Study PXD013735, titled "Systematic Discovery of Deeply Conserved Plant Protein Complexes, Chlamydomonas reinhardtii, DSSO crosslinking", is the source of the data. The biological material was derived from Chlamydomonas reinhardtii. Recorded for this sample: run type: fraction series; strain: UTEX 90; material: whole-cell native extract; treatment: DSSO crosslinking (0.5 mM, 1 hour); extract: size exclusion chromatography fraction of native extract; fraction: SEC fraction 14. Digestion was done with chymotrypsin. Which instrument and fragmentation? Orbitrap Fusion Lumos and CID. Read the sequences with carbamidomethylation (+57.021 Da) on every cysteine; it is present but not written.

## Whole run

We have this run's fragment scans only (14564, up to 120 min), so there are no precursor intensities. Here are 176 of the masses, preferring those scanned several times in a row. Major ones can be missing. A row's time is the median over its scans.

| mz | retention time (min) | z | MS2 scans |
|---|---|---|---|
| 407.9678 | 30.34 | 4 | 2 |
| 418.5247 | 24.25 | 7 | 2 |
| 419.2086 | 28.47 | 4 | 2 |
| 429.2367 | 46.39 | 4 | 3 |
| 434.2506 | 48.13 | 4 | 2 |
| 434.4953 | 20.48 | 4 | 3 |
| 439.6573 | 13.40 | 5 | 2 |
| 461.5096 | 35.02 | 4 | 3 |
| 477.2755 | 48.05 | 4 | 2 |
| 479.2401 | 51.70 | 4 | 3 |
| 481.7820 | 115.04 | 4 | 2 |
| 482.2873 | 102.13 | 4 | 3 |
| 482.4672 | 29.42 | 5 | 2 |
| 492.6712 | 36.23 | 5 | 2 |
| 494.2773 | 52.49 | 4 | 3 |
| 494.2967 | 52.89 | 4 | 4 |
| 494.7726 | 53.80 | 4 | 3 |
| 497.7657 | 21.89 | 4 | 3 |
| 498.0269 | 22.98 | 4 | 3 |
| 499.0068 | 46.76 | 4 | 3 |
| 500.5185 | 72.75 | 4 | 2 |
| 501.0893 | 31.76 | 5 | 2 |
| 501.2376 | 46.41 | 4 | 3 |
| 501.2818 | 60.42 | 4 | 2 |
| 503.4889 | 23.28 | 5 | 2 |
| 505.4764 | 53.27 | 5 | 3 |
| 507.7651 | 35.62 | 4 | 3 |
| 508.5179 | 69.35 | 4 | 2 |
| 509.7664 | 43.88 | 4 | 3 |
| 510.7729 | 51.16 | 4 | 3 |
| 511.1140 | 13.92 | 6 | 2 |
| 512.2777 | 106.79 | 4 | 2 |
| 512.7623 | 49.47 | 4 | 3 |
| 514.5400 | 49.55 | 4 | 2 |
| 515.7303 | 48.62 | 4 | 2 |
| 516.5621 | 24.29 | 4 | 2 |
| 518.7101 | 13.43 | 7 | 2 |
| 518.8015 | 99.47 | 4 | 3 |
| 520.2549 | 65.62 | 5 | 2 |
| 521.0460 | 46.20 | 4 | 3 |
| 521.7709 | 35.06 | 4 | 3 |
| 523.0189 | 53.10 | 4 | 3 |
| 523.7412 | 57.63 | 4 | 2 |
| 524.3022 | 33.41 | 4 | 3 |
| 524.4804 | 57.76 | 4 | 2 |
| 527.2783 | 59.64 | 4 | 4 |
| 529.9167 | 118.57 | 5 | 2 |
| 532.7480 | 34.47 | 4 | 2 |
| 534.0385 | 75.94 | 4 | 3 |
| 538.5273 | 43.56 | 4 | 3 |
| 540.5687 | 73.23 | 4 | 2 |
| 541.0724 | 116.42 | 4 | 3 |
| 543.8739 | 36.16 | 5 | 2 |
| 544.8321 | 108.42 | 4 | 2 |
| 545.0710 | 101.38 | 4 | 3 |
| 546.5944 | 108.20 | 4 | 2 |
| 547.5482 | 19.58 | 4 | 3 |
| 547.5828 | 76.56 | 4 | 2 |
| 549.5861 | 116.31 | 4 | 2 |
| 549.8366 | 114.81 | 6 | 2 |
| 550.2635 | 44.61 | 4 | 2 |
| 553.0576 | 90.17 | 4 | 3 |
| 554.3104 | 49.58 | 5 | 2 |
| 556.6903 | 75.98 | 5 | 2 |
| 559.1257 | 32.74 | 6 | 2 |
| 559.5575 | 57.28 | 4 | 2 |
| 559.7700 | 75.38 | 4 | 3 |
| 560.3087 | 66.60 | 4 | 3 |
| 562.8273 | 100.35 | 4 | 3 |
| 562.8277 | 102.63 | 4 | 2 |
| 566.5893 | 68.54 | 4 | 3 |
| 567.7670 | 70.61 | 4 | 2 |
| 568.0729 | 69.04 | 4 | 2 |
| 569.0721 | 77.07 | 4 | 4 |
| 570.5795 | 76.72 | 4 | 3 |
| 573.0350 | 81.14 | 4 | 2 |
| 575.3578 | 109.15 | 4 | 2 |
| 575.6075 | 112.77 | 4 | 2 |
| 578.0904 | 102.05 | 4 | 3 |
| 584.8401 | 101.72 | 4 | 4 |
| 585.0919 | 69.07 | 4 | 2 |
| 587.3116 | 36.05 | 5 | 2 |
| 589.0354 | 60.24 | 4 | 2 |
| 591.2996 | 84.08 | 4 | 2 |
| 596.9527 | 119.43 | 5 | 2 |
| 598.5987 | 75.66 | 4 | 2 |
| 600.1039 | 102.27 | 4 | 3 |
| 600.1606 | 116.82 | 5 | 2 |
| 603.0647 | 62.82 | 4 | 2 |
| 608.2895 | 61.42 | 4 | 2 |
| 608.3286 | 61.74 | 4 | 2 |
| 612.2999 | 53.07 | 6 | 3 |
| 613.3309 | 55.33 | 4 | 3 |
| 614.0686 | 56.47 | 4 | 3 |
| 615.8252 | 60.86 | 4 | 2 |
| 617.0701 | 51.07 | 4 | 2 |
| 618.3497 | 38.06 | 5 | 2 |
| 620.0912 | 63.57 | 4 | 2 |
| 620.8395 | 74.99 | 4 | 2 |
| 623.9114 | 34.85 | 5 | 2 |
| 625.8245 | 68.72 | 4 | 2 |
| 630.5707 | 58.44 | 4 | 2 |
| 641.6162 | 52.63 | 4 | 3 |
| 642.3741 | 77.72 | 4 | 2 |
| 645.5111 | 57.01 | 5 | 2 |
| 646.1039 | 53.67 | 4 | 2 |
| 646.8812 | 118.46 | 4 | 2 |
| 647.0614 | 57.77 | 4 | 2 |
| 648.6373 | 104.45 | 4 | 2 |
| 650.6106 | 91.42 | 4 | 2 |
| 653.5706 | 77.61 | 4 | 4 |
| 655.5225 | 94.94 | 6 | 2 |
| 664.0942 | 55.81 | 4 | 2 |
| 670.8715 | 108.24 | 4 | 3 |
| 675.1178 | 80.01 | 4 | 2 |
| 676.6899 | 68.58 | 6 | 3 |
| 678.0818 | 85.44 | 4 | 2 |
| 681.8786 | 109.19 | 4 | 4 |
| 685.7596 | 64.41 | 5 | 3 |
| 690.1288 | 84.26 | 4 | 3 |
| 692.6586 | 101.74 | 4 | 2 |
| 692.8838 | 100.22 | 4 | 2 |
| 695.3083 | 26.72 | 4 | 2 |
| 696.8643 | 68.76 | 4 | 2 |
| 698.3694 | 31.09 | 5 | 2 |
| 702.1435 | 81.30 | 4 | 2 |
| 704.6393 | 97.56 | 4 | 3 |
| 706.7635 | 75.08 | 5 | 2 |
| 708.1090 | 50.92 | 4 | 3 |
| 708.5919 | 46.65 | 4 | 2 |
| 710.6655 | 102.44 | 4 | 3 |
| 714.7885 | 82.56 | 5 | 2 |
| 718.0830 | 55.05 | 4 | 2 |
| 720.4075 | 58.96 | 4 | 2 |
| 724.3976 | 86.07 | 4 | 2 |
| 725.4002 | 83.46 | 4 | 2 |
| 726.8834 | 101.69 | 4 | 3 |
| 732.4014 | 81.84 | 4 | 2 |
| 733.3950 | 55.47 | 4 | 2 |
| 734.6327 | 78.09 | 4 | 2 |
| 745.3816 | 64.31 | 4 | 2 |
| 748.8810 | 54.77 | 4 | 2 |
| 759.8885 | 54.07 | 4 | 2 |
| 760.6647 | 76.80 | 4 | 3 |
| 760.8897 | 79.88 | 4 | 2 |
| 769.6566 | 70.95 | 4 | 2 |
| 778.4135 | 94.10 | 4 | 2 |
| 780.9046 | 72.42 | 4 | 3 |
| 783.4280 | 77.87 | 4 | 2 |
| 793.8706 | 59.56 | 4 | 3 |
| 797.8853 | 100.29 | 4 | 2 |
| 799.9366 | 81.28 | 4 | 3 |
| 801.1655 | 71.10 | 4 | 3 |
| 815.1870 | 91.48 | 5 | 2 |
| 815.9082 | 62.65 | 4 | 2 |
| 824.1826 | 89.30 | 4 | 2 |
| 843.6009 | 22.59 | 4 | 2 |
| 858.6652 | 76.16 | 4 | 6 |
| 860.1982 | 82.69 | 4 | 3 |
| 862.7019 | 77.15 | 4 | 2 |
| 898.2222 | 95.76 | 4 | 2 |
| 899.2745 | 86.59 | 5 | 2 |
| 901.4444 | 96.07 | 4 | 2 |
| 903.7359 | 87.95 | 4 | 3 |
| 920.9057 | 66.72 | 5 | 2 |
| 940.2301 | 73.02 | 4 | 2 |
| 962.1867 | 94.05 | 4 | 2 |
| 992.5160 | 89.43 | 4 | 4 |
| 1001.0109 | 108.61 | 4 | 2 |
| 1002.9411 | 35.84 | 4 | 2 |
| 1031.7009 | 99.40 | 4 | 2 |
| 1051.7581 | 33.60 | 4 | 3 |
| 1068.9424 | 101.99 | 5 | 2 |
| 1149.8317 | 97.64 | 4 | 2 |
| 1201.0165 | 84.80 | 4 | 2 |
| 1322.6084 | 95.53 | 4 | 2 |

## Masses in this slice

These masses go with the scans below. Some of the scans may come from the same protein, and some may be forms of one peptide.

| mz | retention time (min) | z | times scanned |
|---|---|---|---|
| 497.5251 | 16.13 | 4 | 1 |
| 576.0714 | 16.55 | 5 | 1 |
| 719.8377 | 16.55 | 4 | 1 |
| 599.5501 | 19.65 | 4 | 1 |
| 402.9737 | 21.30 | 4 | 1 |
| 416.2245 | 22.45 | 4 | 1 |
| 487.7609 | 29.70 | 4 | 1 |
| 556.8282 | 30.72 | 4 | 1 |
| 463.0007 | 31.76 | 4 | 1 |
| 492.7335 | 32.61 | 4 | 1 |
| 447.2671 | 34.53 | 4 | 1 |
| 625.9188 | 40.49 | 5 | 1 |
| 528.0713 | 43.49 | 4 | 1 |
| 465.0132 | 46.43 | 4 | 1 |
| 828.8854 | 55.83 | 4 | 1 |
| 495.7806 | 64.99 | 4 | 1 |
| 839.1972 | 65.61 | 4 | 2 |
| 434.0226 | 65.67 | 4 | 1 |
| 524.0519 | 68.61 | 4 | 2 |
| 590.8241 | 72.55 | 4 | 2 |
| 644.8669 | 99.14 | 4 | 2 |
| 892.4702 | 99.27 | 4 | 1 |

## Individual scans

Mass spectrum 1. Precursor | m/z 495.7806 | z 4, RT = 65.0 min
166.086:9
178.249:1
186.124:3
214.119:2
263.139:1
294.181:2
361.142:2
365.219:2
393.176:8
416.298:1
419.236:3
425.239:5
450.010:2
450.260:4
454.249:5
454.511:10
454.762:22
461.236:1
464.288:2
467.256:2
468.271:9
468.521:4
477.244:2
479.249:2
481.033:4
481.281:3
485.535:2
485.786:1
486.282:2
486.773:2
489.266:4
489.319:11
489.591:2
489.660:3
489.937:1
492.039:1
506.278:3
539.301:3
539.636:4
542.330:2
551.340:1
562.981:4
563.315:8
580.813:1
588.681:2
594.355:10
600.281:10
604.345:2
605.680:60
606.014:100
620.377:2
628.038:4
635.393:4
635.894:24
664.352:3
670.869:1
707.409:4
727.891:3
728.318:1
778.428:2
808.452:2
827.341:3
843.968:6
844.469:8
Possible peptides:
1. HRLQGAVPAETISGVVAKF | very likely
Marked peaks: b18^3+i at 606.014, b18^3 at 605.680, y1 at 166.086, b17^2+i at 844.469, b17^3+i at 563.315, b17^2 at 843.968, b13^3 at 454.249, b12^3 at 425.239, b16^3+i at 539.636, b17^3 at 562.981, y7 at 707.409, b15^3 at 506.278, b16^3 at 539.301, y2 at 294.181, y6 at 620.377, b16^2 at 808.452, y3 at 365.219, y4 at 464.288, y16-18^2 at 778.428, b11^2 at 580.813

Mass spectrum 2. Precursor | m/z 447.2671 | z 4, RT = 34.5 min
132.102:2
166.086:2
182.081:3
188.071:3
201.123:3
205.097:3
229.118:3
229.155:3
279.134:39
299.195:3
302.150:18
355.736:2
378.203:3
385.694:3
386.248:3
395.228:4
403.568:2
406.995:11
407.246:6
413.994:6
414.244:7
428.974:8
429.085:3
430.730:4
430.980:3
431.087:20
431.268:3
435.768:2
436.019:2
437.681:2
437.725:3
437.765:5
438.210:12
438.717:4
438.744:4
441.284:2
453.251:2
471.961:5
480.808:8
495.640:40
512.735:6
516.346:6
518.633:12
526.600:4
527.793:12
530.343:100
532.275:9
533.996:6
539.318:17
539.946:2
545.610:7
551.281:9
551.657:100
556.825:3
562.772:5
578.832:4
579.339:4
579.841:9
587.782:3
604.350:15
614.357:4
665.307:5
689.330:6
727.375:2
Possible peptides:
1. AVARKLLEPVKAAHPW | likely
Marked peaks: b10-18^2 at 530.343, b14^3 at 495.640, y2 at 302.150, y14^3 at 539.318, b9-18^2 at 480.808, y1 at 205.097, b8^2 at 441.284, y8^2 at 453.251

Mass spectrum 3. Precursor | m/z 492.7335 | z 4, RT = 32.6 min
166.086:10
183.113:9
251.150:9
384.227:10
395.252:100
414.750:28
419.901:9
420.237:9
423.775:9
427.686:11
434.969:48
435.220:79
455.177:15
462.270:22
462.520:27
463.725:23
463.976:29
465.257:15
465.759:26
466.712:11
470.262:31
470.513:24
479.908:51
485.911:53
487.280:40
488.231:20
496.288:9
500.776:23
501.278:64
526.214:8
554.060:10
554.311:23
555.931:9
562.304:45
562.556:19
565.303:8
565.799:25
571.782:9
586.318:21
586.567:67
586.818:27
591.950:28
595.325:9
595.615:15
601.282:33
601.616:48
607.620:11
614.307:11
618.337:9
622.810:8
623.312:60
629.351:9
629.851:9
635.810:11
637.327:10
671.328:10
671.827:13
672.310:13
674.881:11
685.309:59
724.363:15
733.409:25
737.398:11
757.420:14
Possible peptides: no peptide assigned

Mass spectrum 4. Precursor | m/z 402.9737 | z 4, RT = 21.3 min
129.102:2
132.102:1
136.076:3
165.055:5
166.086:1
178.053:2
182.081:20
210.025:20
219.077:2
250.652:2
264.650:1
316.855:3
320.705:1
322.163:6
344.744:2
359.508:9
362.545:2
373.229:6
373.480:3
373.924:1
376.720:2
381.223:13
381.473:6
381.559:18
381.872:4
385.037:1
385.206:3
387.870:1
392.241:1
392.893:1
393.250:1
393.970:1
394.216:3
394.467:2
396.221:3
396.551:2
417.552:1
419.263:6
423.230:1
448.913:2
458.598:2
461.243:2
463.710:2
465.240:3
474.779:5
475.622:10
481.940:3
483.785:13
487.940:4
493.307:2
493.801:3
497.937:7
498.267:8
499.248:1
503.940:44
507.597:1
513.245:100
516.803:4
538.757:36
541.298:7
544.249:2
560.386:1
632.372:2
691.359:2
Possible peptides:
1. VKNWDETVKKSKF | near certain
Marked peaks: y12^3 at 503.940, y8^2 at 483.785, y9^2 at 541.298, b5^2 at 322.163, y7^2 at 419.263, y8-18^2 at 474.779, b12^3 at 481.940, y11^3 at 461.243, internal-KNWD at 544.249, y11^2 at 691.359, y1 at 166.086, b4^2 at 264.650, y10^3 at 423.230

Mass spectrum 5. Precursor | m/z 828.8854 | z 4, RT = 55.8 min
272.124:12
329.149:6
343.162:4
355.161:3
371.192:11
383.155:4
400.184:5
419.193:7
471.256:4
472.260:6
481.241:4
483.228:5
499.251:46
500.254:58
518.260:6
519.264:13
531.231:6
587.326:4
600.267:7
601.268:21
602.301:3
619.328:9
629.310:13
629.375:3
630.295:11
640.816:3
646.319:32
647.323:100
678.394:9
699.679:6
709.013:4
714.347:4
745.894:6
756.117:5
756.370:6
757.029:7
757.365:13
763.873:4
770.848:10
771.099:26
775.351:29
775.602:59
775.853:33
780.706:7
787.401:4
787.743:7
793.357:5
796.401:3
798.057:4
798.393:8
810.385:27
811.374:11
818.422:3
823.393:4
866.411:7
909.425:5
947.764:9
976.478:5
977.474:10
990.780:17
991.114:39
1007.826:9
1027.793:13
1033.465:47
Possible peptides:
1. TIQEDEEGAAGDGRLEDVTNGAAAARGAAAHAAM(ox) | toss-up
Marked peaks: y32^4+i at 775.602, y32^3 at 1033.465, y31^3+i at 991.114, y32^4+2i at 775.853, y32^4 at 775.351, y31^3 at 990.780, y24^3+i at 757.365, y30^3 at 947.764, y24^3 at 757.029, y25^3 at 780.706, y28^3 at 866.411, y22^3 at 699.679, b28^3 at 909.425, y16^2 at 714.347, y27^3 at 823.393, y17^2 at 763.873

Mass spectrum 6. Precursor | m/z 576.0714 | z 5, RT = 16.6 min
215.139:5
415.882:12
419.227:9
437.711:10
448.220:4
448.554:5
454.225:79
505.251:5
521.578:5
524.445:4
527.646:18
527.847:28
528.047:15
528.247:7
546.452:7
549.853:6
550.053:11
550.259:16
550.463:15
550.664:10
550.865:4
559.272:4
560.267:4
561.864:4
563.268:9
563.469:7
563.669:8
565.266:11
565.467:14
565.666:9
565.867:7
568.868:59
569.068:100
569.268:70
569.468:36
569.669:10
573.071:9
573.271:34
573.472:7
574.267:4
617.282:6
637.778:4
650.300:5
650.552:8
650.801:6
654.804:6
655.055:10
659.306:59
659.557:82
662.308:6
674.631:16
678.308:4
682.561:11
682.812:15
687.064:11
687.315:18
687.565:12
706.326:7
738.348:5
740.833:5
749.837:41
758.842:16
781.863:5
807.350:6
Possible peptides:
1. ELPKKGSDGDEGTSDDKDKPASDKDEL | very likely
Marked peaks: y12^3 at 454.225, b15-18^2 at 749.837, y25^5+i at 527.847, y25^5 at 527.646, b15^2 at 758.842, y19^3 at 674.631, y25^5+2i at 528.047, y11^3 at 415.882, y8^2 at 437.711, b8-18^2 at 419.227, y25^5+3i at 528.247, y6 at 706.326, y17^3 at 617.282, b16-18^2 at 807.350, b10-18^2 at 505.251, y14^3 at 521.578, y14^2 at 781.863, y13^2 at 738.348, a2 at 215.139, y10^2 at 559.272, y16^3 at 574.267

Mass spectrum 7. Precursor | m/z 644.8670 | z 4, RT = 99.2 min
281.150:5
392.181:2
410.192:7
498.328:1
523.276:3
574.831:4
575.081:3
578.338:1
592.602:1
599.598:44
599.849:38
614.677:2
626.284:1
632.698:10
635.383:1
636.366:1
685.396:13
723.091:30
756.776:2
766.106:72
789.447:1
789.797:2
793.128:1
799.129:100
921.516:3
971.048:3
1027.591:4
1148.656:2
Possible peptides:
1. KIVGKTVESVVLDETKDVLLEVY | very likely
Marked peaks: b22^3 at 799.129, b21^3 at 766.106, b20^3 at 723.091, b19^3 at 685.396, y3 at 410.192, y2 at 281.150, b19^2 at 1027.591, y4 at 523.276, b18^2 at 971.048, b17^2 at 921.516, y3-18 at 392.181, b21^2 at 1148.656, b17^3 at 614.677, y5 at 636.366

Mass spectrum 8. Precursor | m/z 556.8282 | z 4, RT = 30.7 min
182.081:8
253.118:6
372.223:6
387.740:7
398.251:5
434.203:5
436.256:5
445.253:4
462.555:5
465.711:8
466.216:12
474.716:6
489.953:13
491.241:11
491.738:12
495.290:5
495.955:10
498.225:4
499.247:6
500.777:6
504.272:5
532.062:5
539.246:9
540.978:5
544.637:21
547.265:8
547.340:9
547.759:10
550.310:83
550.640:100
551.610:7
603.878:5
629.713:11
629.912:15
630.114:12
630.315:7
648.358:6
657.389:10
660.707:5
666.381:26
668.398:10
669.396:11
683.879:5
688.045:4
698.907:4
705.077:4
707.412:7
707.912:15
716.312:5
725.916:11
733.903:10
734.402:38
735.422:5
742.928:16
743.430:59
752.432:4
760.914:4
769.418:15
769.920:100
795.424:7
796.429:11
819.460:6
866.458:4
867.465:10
Possible peptides:
1. VKKKTGPPAVTVEDADKLKSL | very likely
Marked peaks: y10-18^2 at 550.310, y14-18^2 at 734.402, y19^3 at 666.381, b14^2 at 725.916, b19^3 at 669.396, b13^2 at 668.398, y7^2 at 387.740, b12^2 at 603.878, y20^4 at 532.062, b15-18^2 at 752.432, y8^2 at 445.253

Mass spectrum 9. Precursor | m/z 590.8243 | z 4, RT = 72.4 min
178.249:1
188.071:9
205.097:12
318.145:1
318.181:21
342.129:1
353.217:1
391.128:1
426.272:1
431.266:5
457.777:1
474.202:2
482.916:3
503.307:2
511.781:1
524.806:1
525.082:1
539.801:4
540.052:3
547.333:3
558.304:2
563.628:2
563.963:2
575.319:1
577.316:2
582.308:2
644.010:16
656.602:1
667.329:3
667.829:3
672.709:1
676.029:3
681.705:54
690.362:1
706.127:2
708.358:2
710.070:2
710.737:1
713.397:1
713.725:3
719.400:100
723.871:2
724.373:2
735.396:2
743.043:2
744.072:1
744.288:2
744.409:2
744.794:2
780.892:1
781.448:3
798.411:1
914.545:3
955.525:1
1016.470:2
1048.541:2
Possible peptides:
1. NQKNSDKIFNSGINKQLILW | very likely
Marked peaks: b19^3 at 719.400, b18^3 at 681.705, y2 at 318.181, b17^3 at 644.010, y1 at 205.097, y3 at 431.266, y7 at 914.545, b12^2+i at 667.829, b12^2 at 667.329, b13^3 at 482.916, b13^2+i at 724.373, b15^3+i at 563.963, b13^2 at 723.871, b15^3 at 563.628, y7^2 at 457.777, b14^2 at 780.892

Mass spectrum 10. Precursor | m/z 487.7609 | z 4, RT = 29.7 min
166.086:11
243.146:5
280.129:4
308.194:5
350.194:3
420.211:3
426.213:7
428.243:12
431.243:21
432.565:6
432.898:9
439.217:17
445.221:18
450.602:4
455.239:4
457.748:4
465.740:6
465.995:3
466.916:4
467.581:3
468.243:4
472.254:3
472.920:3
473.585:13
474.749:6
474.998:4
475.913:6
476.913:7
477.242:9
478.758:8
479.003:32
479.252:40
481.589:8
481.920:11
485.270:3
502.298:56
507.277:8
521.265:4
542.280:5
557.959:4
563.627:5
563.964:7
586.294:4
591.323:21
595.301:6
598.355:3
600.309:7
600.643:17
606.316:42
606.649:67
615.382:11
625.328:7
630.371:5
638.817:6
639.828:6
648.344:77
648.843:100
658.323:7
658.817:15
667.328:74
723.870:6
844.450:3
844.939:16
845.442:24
Relative to scan 9, the neutral mass is about 412.25 Da lighter. The peaks in common include that scan's b12^2, b13^2 and b15^3. Moved by the same mass: that scan's y7 to 502.298 (y4 here).
Possible peptides:
1. NQKNSDKIFNSGINKQL | very likely
Marked peaks: b12^2 at 667.328, b16^3+i at 606.649, y4 at 502.298, b16^3 at 606.316, b15^2+i at 845.442, b12^3 at 445.221, b15^2 at 844.939, b12-17^2 at 658.817, y5 at 615.382, b12-18^2 at 658.323, b15^3+i at 563.964, b11^3 at 426.213, b11^2 at 638.817, b13^2 at 723.870, b10^2 at 595.301, y5^2 at 308.194, b15^3 at 563.627, b10-18^2 at 586.294, y4-17 at 485.270, y5-17 at 598.355

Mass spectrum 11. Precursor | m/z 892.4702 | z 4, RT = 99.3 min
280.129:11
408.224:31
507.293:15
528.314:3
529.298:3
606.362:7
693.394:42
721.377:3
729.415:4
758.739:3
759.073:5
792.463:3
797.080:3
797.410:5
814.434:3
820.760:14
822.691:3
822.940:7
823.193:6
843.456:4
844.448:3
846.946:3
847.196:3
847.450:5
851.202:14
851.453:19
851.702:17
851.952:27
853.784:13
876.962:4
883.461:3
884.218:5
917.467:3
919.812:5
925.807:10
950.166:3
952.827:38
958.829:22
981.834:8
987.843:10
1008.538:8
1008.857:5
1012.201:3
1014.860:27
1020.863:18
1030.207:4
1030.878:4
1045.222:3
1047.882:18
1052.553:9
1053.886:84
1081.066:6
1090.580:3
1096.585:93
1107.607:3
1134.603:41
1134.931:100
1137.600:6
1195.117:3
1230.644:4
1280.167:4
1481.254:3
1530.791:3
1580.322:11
Possible peptides:
1. AAKTEDVVFVQTTSADVAKAAGLDAVDTVSVVKNF | very likely
Marked peaks: b34^3+i at 1134.931, b33^3 at 1096.585, b32^3 at 1053.886, y6 at 693.394, b34^3 at 1134.603, y3 at 408.224, b29^3 at 958.829, b31^3 at 1020.863, y4 at 507.293, b25^3 at 820.760, b26^3 at 853.784, y2 at 280.129, b32^2 at 1580.322, b28^3 at 925.807, b30^3 at 987.843, b21^2 at 1052.553, y9 at 1008.538, y5 at 606.362, b23^2 at 1137.600, b22^2 at 1081.066, b23^3+i at 759.073, b8-17 at 797.410, b25^2 at 1230.644, b26^2 at 1280.167, b23^3 at 758.739, y7 at 792.463, y10 at 1107.607, b31^2 at 1530.791, b30^2 at 1481.254, b24^2 at 1195.117, b24^3 at 797.080, b8 at 814.434, y10-17 at 1090.580, b18^2 at 917.467

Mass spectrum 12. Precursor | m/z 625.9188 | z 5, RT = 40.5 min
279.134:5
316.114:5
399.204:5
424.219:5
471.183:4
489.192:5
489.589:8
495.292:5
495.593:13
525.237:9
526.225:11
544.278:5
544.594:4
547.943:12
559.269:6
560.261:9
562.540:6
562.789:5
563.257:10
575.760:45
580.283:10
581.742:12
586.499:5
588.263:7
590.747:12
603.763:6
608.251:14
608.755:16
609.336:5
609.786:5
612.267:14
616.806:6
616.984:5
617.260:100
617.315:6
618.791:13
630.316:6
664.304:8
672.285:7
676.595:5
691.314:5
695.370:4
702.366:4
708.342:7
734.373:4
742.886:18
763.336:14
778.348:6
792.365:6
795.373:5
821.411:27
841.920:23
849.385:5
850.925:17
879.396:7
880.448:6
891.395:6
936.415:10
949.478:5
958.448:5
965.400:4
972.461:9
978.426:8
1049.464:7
Possible peptides:
1. ECRKAVGAKQAGVEPVADEHILLDDNKY | toss-up
Marked peaks: y14^2 at 821.411, b14^2 at 742.886, b14^3 at 495.593, y14^3 at 547.943, y10^2 at 630.316, y7 at 880.448, y3 at 424.219, b14-17^2 at 734.373

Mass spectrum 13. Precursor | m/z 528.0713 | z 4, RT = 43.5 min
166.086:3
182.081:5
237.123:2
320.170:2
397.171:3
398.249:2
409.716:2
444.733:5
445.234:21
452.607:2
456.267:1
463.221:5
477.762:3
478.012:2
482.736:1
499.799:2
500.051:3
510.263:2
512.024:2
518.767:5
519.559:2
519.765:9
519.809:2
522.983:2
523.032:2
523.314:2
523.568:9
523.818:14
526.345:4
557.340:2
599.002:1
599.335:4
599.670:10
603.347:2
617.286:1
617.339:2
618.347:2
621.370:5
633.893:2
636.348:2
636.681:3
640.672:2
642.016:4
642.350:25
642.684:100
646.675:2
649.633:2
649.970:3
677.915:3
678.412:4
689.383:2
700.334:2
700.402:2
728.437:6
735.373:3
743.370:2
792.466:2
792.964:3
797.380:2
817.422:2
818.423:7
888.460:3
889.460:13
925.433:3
Possible peptides:
1. RQIKQTLQTERNIIRVL | very likely
Marked peaks: parent-17^4 at 523.818, parent-18^4 at 523.568, y12^2 at 728.437, y10^2 at 621.370, y11^2+i at 678.412, b4 at 526.345, y11^2 at 677.915, y13^2+i at 792.964, y13^2 at 792.466, y9^2 at 557.340, b3 at 398.249

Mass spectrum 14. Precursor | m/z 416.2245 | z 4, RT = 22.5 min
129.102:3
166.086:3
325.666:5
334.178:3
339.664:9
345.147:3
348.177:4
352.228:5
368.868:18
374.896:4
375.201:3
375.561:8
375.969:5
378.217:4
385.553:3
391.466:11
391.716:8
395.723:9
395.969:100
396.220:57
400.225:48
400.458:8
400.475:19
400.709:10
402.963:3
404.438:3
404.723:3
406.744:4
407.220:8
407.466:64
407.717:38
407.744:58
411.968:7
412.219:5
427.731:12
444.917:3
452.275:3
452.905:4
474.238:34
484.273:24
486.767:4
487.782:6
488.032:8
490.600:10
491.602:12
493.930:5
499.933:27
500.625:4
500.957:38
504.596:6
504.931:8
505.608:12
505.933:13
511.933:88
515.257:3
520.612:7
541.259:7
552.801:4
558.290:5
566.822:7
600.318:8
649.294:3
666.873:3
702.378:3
Possible peptides:
1. KLSNDHISRAVKM(ox)F | near certain
Marked peaks: y13^3 at 511.933, parent-64^4 at 400.225, y12^3 at 474.238, y8^2 at 484.273, parent-64^4+i at 400.475, y9^3 at 368.868, y7^2 at 427.731, b6-17^2 at 339.664, b5-17 at 541.259, parent-17^4 at 411.968, b5 at 558.290, parent-17^4+i at 412.219, b6^2 at 348.177, y9^2 at 552.801, y1 at 166.086, y8-64^2 at 452.275, b7^2 at 404.723, b12-17^2 at 666.873

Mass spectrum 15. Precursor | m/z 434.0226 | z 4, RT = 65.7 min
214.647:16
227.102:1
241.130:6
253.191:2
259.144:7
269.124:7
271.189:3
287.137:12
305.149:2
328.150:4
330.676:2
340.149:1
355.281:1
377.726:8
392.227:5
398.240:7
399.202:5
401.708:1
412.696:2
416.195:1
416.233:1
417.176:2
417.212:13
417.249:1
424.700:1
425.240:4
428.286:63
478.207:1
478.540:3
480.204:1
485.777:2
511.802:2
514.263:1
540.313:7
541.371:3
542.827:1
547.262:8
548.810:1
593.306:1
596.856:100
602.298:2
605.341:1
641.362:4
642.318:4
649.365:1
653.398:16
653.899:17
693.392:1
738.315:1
Possible peptides:
1. AVKRIEDPIGLLPAKL | very likely
Marked peaks: b11^2 at 596.856, y4 at 428.286, b12^2+i at 653.899, b12^2 at 653.398, y4^2 at 214.647, b11^3 at 398.240, b10^2 at 540.313, y5^2 at 271.189, y5 at 541.371, b9^2 at 511.802, internal-RIED at 514.263

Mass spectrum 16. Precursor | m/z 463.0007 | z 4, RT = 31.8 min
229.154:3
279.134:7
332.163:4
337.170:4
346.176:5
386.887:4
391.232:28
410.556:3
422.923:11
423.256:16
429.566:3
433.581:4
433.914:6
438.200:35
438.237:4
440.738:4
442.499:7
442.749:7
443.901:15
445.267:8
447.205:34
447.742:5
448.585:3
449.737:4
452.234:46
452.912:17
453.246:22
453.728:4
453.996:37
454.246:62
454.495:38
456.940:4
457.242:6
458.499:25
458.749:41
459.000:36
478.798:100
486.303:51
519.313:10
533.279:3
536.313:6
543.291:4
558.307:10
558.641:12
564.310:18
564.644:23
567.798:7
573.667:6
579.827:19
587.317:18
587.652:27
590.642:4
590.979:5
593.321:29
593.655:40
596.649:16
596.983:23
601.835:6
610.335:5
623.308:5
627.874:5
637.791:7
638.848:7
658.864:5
Possible peptides:
1. ASKVM(ox)GTSDVRLDVKLN | likely
Marked peaks: y8^2 at 478.798, parent-17^4 at 458.749, y16^3+i at 593.655, parent-17^4+i at 459.000, b9-18^2 at 438.200, b9^2 at 447.205, y16^3 at 593.321, parent-18^4 at 458.499, y15^3+i at 564.644, y10^2 at 579.827, y15^3 at 564.310, y9^2 at 536.313, b7^2 at 346.176, y12^2 at 658.864, b7-18^2 at 337.170, y10^3 at 386.887, b5 at 533.279

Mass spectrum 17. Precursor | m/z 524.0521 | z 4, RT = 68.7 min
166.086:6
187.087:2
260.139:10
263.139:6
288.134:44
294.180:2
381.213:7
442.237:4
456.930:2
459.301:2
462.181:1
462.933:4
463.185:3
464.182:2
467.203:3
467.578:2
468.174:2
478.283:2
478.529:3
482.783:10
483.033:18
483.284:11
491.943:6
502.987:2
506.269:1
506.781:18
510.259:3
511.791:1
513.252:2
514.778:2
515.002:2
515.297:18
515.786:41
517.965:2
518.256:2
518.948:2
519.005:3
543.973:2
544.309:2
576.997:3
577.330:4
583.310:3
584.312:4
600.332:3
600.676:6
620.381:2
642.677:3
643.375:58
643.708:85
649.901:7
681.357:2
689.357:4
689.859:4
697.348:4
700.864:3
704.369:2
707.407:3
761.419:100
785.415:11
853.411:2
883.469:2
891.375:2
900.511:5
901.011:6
Possible peptides: no reliable match

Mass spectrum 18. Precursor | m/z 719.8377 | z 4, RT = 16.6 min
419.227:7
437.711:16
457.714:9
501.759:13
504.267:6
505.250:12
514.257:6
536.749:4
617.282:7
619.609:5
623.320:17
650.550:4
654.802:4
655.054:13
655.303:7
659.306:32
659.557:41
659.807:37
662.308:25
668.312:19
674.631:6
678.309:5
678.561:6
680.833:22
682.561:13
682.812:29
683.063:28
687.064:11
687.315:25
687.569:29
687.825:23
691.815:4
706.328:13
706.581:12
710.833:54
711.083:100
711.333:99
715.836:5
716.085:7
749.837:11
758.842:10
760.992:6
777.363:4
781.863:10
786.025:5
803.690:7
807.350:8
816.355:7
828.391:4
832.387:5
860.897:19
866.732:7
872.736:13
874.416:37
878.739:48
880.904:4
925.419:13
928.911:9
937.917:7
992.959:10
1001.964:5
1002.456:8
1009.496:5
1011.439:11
Same neutral mass as scan 6, at another charge and at about the same time. The peaks in common include that scan's b15^2, y6, y8^2, y14^2, y17^3 and y19^3.
Possible peptides:
1. ELPKKGSDGDEGTSDDKDKPASDKDEL | near certain
Marked peaks: y25^3 at 878.739, y25^4+i at 659.557, y25^4+2i at 659.807, y8 at 874.416, y25^4 at 659.306, y12^2 at 680.833, y16^2 at 860.897, b19^3 at 668.312, y11^2 at 623.320, y8^2 at 437.711, y9^2 at 501.759, y17^2 at 925.419, y6 at 706.328, b25^3 at 872.736, b10-18^2 at 505.250, y19^2 at 1011.439, b15-18^2 at 749.837, b15^2 at 758.842, b19-18^2 at 992.959, y14^2 at 781.863, b18-18^2 at 928.911, b16-18^2 at 807.350, b19^2+i at 1002.456, b16^2 at 816.355, b18^2 at 937.917, y17^3 at 617.282, b8-18^2 at 419.227, y23^3 at 803.690, y19^3 at 674.631, b10^2 at 514.257, y22^3 at 760.992, y4 at 504.267, y15^2 at 832.387, b10-18 at 1009.496, b19^2 at 1001.964, y7 at 777.363

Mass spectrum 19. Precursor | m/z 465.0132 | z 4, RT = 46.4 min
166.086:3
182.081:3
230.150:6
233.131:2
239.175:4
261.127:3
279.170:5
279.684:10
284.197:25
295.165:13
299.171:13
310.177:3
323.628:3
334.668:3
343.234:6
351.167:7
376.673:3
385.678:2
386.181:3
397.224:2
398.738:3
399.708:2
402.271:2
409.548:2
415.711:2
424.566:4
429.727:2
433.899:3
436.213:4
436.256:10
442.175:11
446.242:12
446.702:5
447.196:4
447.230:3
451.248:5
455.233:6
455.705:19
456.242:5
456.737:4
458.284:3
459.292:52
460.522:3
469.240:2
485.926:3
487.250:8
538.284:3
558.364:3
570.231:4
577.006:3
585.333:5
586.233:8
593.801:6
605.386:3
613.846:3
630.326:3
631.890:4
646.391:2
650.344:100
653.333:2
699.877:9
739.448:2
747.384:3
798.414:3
Possible peptides:
1. AVREDQFRPSLVGAKAL | very likely
Marked peaks: b11^2 at 650.344, y5 at 459.292, y6^2 at 279.684, b12^2 at 699.877, y5^2 at 230.150, b10^2 at 593.801, b13^3 at 485.926, y6 at 558.364, b11^3 at 433.899, y4 at 402.271

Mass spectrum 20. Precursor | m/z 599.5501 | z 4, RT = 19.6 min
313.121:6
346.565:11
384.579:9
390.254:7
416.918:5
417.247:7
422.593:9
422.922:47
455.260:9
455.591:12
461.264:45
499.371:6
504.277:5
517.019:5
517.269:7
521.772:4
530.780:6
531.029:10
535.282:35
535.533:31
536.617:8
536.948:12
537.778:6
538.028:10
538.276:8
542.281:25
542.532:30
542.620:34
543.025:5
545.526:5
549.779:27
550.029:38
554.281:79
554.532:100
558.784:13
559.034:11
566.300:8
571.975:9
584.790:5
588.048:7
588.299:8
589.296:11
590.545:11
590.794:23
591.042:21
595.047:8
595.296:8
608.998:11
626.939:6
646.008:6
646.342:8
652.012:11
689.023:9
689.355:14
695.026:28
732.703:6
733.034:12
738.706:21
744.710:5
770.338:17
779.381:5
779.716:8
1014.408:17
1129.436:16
Possible peptides:
1. RIVISRRRNDDEDAKEEMY | near certain
Marked peaks: b10^3 at 422.922, b11^3 at 461.264, b13^3 at 542.620, b17^3 at 695.026, internal-RRND at 542.281, b18^3 at 738.706, y8 at 1014.408, y6 at 770.338, y9 at 1129.436, b16^3 at 652.012, b15^3 at 608.998, b8^3 at 346.565, b9^3 at 384.579, b14^3 at 566.300, parent-18^4 at 595.047, parent-17^4 at 595.296, y2 at 313.121, b12^3 at 504.277

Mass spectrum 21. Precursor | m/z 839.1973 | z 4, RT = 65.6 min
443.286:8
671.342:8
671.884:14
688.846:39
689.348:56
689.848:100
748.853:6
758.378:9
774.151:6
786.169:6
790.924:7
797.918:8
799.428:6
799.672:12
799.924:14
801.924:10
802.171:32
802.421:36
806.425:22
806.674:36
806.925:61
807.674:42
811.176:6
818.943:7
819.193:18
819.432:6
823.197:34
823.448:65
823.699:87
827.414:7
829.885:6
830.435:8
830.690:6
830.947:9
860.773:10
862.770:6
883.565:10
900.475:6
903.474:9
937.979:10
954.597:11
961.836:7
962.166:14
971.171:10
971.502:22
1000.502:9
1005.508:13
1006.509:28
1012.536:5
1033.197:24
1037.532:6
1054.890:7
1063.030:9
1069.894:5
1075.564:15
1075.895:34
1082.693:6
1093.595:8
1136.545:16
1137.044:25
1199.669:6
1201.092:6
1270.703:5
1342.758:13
Possible peptides:
1. KKVDSVIIAKM(ox)DGTENEHPEIEVKGFPTIL | very likely
Marked peaks: parent-64^4+2i at 823.699, parent-64^4+i at 823.448, parent-64^4 at 823.197, y29^3 at 1075.895, b18^2 at 1006.509, y20^2+i at 1137.044, y28^3 at 1033.197, b26^3+i at 971.502, y20^2 at 1136.545, y26^3+i at 962.166, y12^2 at 671.884, y18^2 at 1005.508, y12 at 1342.758, b9 at 954.597, b26^3 at 971.171, b8 at 883.565, b17^2 at 937.979, y19^2 at 1063.030, y4 at 443.286, b18^3 at 671.342, y26^3 at 961.836, b22^3 at 827.414, b10 at 1082.693

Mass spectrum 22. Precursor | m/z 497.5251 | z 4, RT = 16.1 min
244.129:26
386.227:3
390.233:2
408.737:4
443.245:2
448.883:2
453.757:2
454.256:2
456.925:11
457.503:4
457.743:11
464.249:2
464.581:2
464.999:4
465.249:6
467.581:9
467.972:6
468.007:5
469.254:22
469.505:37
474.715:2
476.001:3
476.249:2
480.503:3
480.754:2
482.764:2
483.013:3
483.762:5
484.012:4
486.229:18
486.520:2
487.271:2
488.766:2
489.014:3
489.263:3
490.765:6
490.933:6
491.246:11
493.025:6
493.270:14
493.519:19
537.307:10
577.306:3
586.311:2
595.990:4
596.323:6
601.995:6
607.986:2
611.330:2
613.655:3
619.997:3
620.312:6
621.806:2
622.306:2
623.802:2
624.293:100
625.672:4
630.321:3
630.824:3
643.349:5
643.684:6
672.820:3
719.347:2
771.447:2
Possible peptides:
1. RSSIAQRDKERAERATL | very likely
Marked peaks: parent-17^4+i at 493.519, parent-17^4 at 493.270, b8^2 at 457.743, y9^2 at 537.307, parent-18^4 at 493.025, b6 at 643.349, y7^2 at 408.737, b10-18^2 at 577.306, y8-18^2 at 464.249, b10^2 at 586.311, b11^3 at 443.245

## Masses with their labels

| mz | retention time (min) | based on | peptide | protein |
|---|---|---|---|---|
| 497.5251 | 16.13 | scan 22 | RSSIAQRDKERAERATL | FACT complex subunit (A0A2K3D701) |
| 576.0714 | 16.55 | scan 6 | ELPKKGSDGDEGTSDDKDKPASDKDEL | PDI |
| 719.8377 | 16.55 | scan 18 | ELPKKGSDGDEGTSDDKDKPASDKDEL | PDI |
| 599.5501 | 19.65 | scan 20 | RIVISRRRNDDEDAKEEMY | RPL31 |
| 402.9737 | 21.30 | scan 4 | VKNWDETVKKSKF | PDI |
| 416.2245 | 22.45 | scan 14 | KLSNDHISRAVKM(ox)F | Uncharacterized protein (A0A2K3DNX1) |
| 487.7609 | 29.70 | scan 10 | NQKNSDKIFNSGINKQL | PDI |
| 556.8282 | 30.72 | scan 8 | VKKKTGPPAVTVEDADKLKSL | PDI |
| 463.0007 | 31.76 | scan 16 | ASKVM(ox)GTSDVRLDVKLN (uncertain) | RPL31, if the peptide is right |
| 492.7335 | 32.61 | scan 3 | unknown | - |
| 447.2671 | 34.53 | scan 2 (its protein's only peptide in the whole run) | AVARKLLEPVKAAHPW (uncertain) | Cytochrome c peroxidase, mitochondrial (A0A2K3DF40), if the peptide is right (rests on one peptide) |
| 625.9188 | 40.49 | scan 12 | ECRKAVGAKQAGVEPVADEHILLDDNKY (uncertain) | Uncharacterized protein (A0A2K3DNX1), if the peptide is right |
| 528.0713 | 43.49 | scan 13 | RQIKQTLQTERNIIRVL | rps2 |
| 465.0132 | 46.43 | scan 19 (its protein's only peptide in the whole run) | AVREDQFRPSLVGAKAL | Uncharacterized protein (A0A2K3DJX6) (rests on one peptide) |
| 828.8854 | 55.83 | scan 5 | TIQEDEEGAAGDGRLEDVTNGAAAARGAAAHAAM(ox) (only a guess) | FACT complex subunit (A0A2K3D701), if the peptide is right |
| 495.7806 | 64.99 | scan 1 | HRLQGAVPAETISGVVAKF | TOG domain-containing protein (A0A2K3CZ10) |
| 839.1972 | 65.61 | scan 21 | KKVDSVIIAKM(ox)DGTENEHPEIEVKGFPTIL | PDI |
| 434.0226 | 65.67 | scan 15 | AVKRIEDPIGLLPAKL | Uncharacterized protein (A0A2K3DNX1) |
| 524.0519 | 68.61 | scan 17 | unknown | - |
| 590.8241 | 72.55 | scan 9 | NQKNSDKIFNSGINKQLILW | PDI |
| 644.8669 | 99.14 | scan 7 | KIVGKTVESVVLDETKDVLLEVY | PDI |
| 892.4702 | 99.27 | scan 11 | AAKTEDVVFVQTTSADVAKAAGLDAVDTVSVVKNF | PDI |

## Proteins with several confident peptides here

- Scans 4, 6, 7, 8, 9, 10, 11, 18 and 21: 8 peptides of Protein disulfide-isomerase (PDI, O48949). These scans cover residues 56-68, 152-172, 199-233, 268-287, 397-419, 441-470 and 506-532 of its 532 residues.
- Scans 14 and 15: 2 peptides of Uncharacterized protein (CHLRE_06g278125v5, A0A2K3DNX1). These scans cover residues 91-104 and 460-475 of its 1238 residues. Scan 12 may belong here too.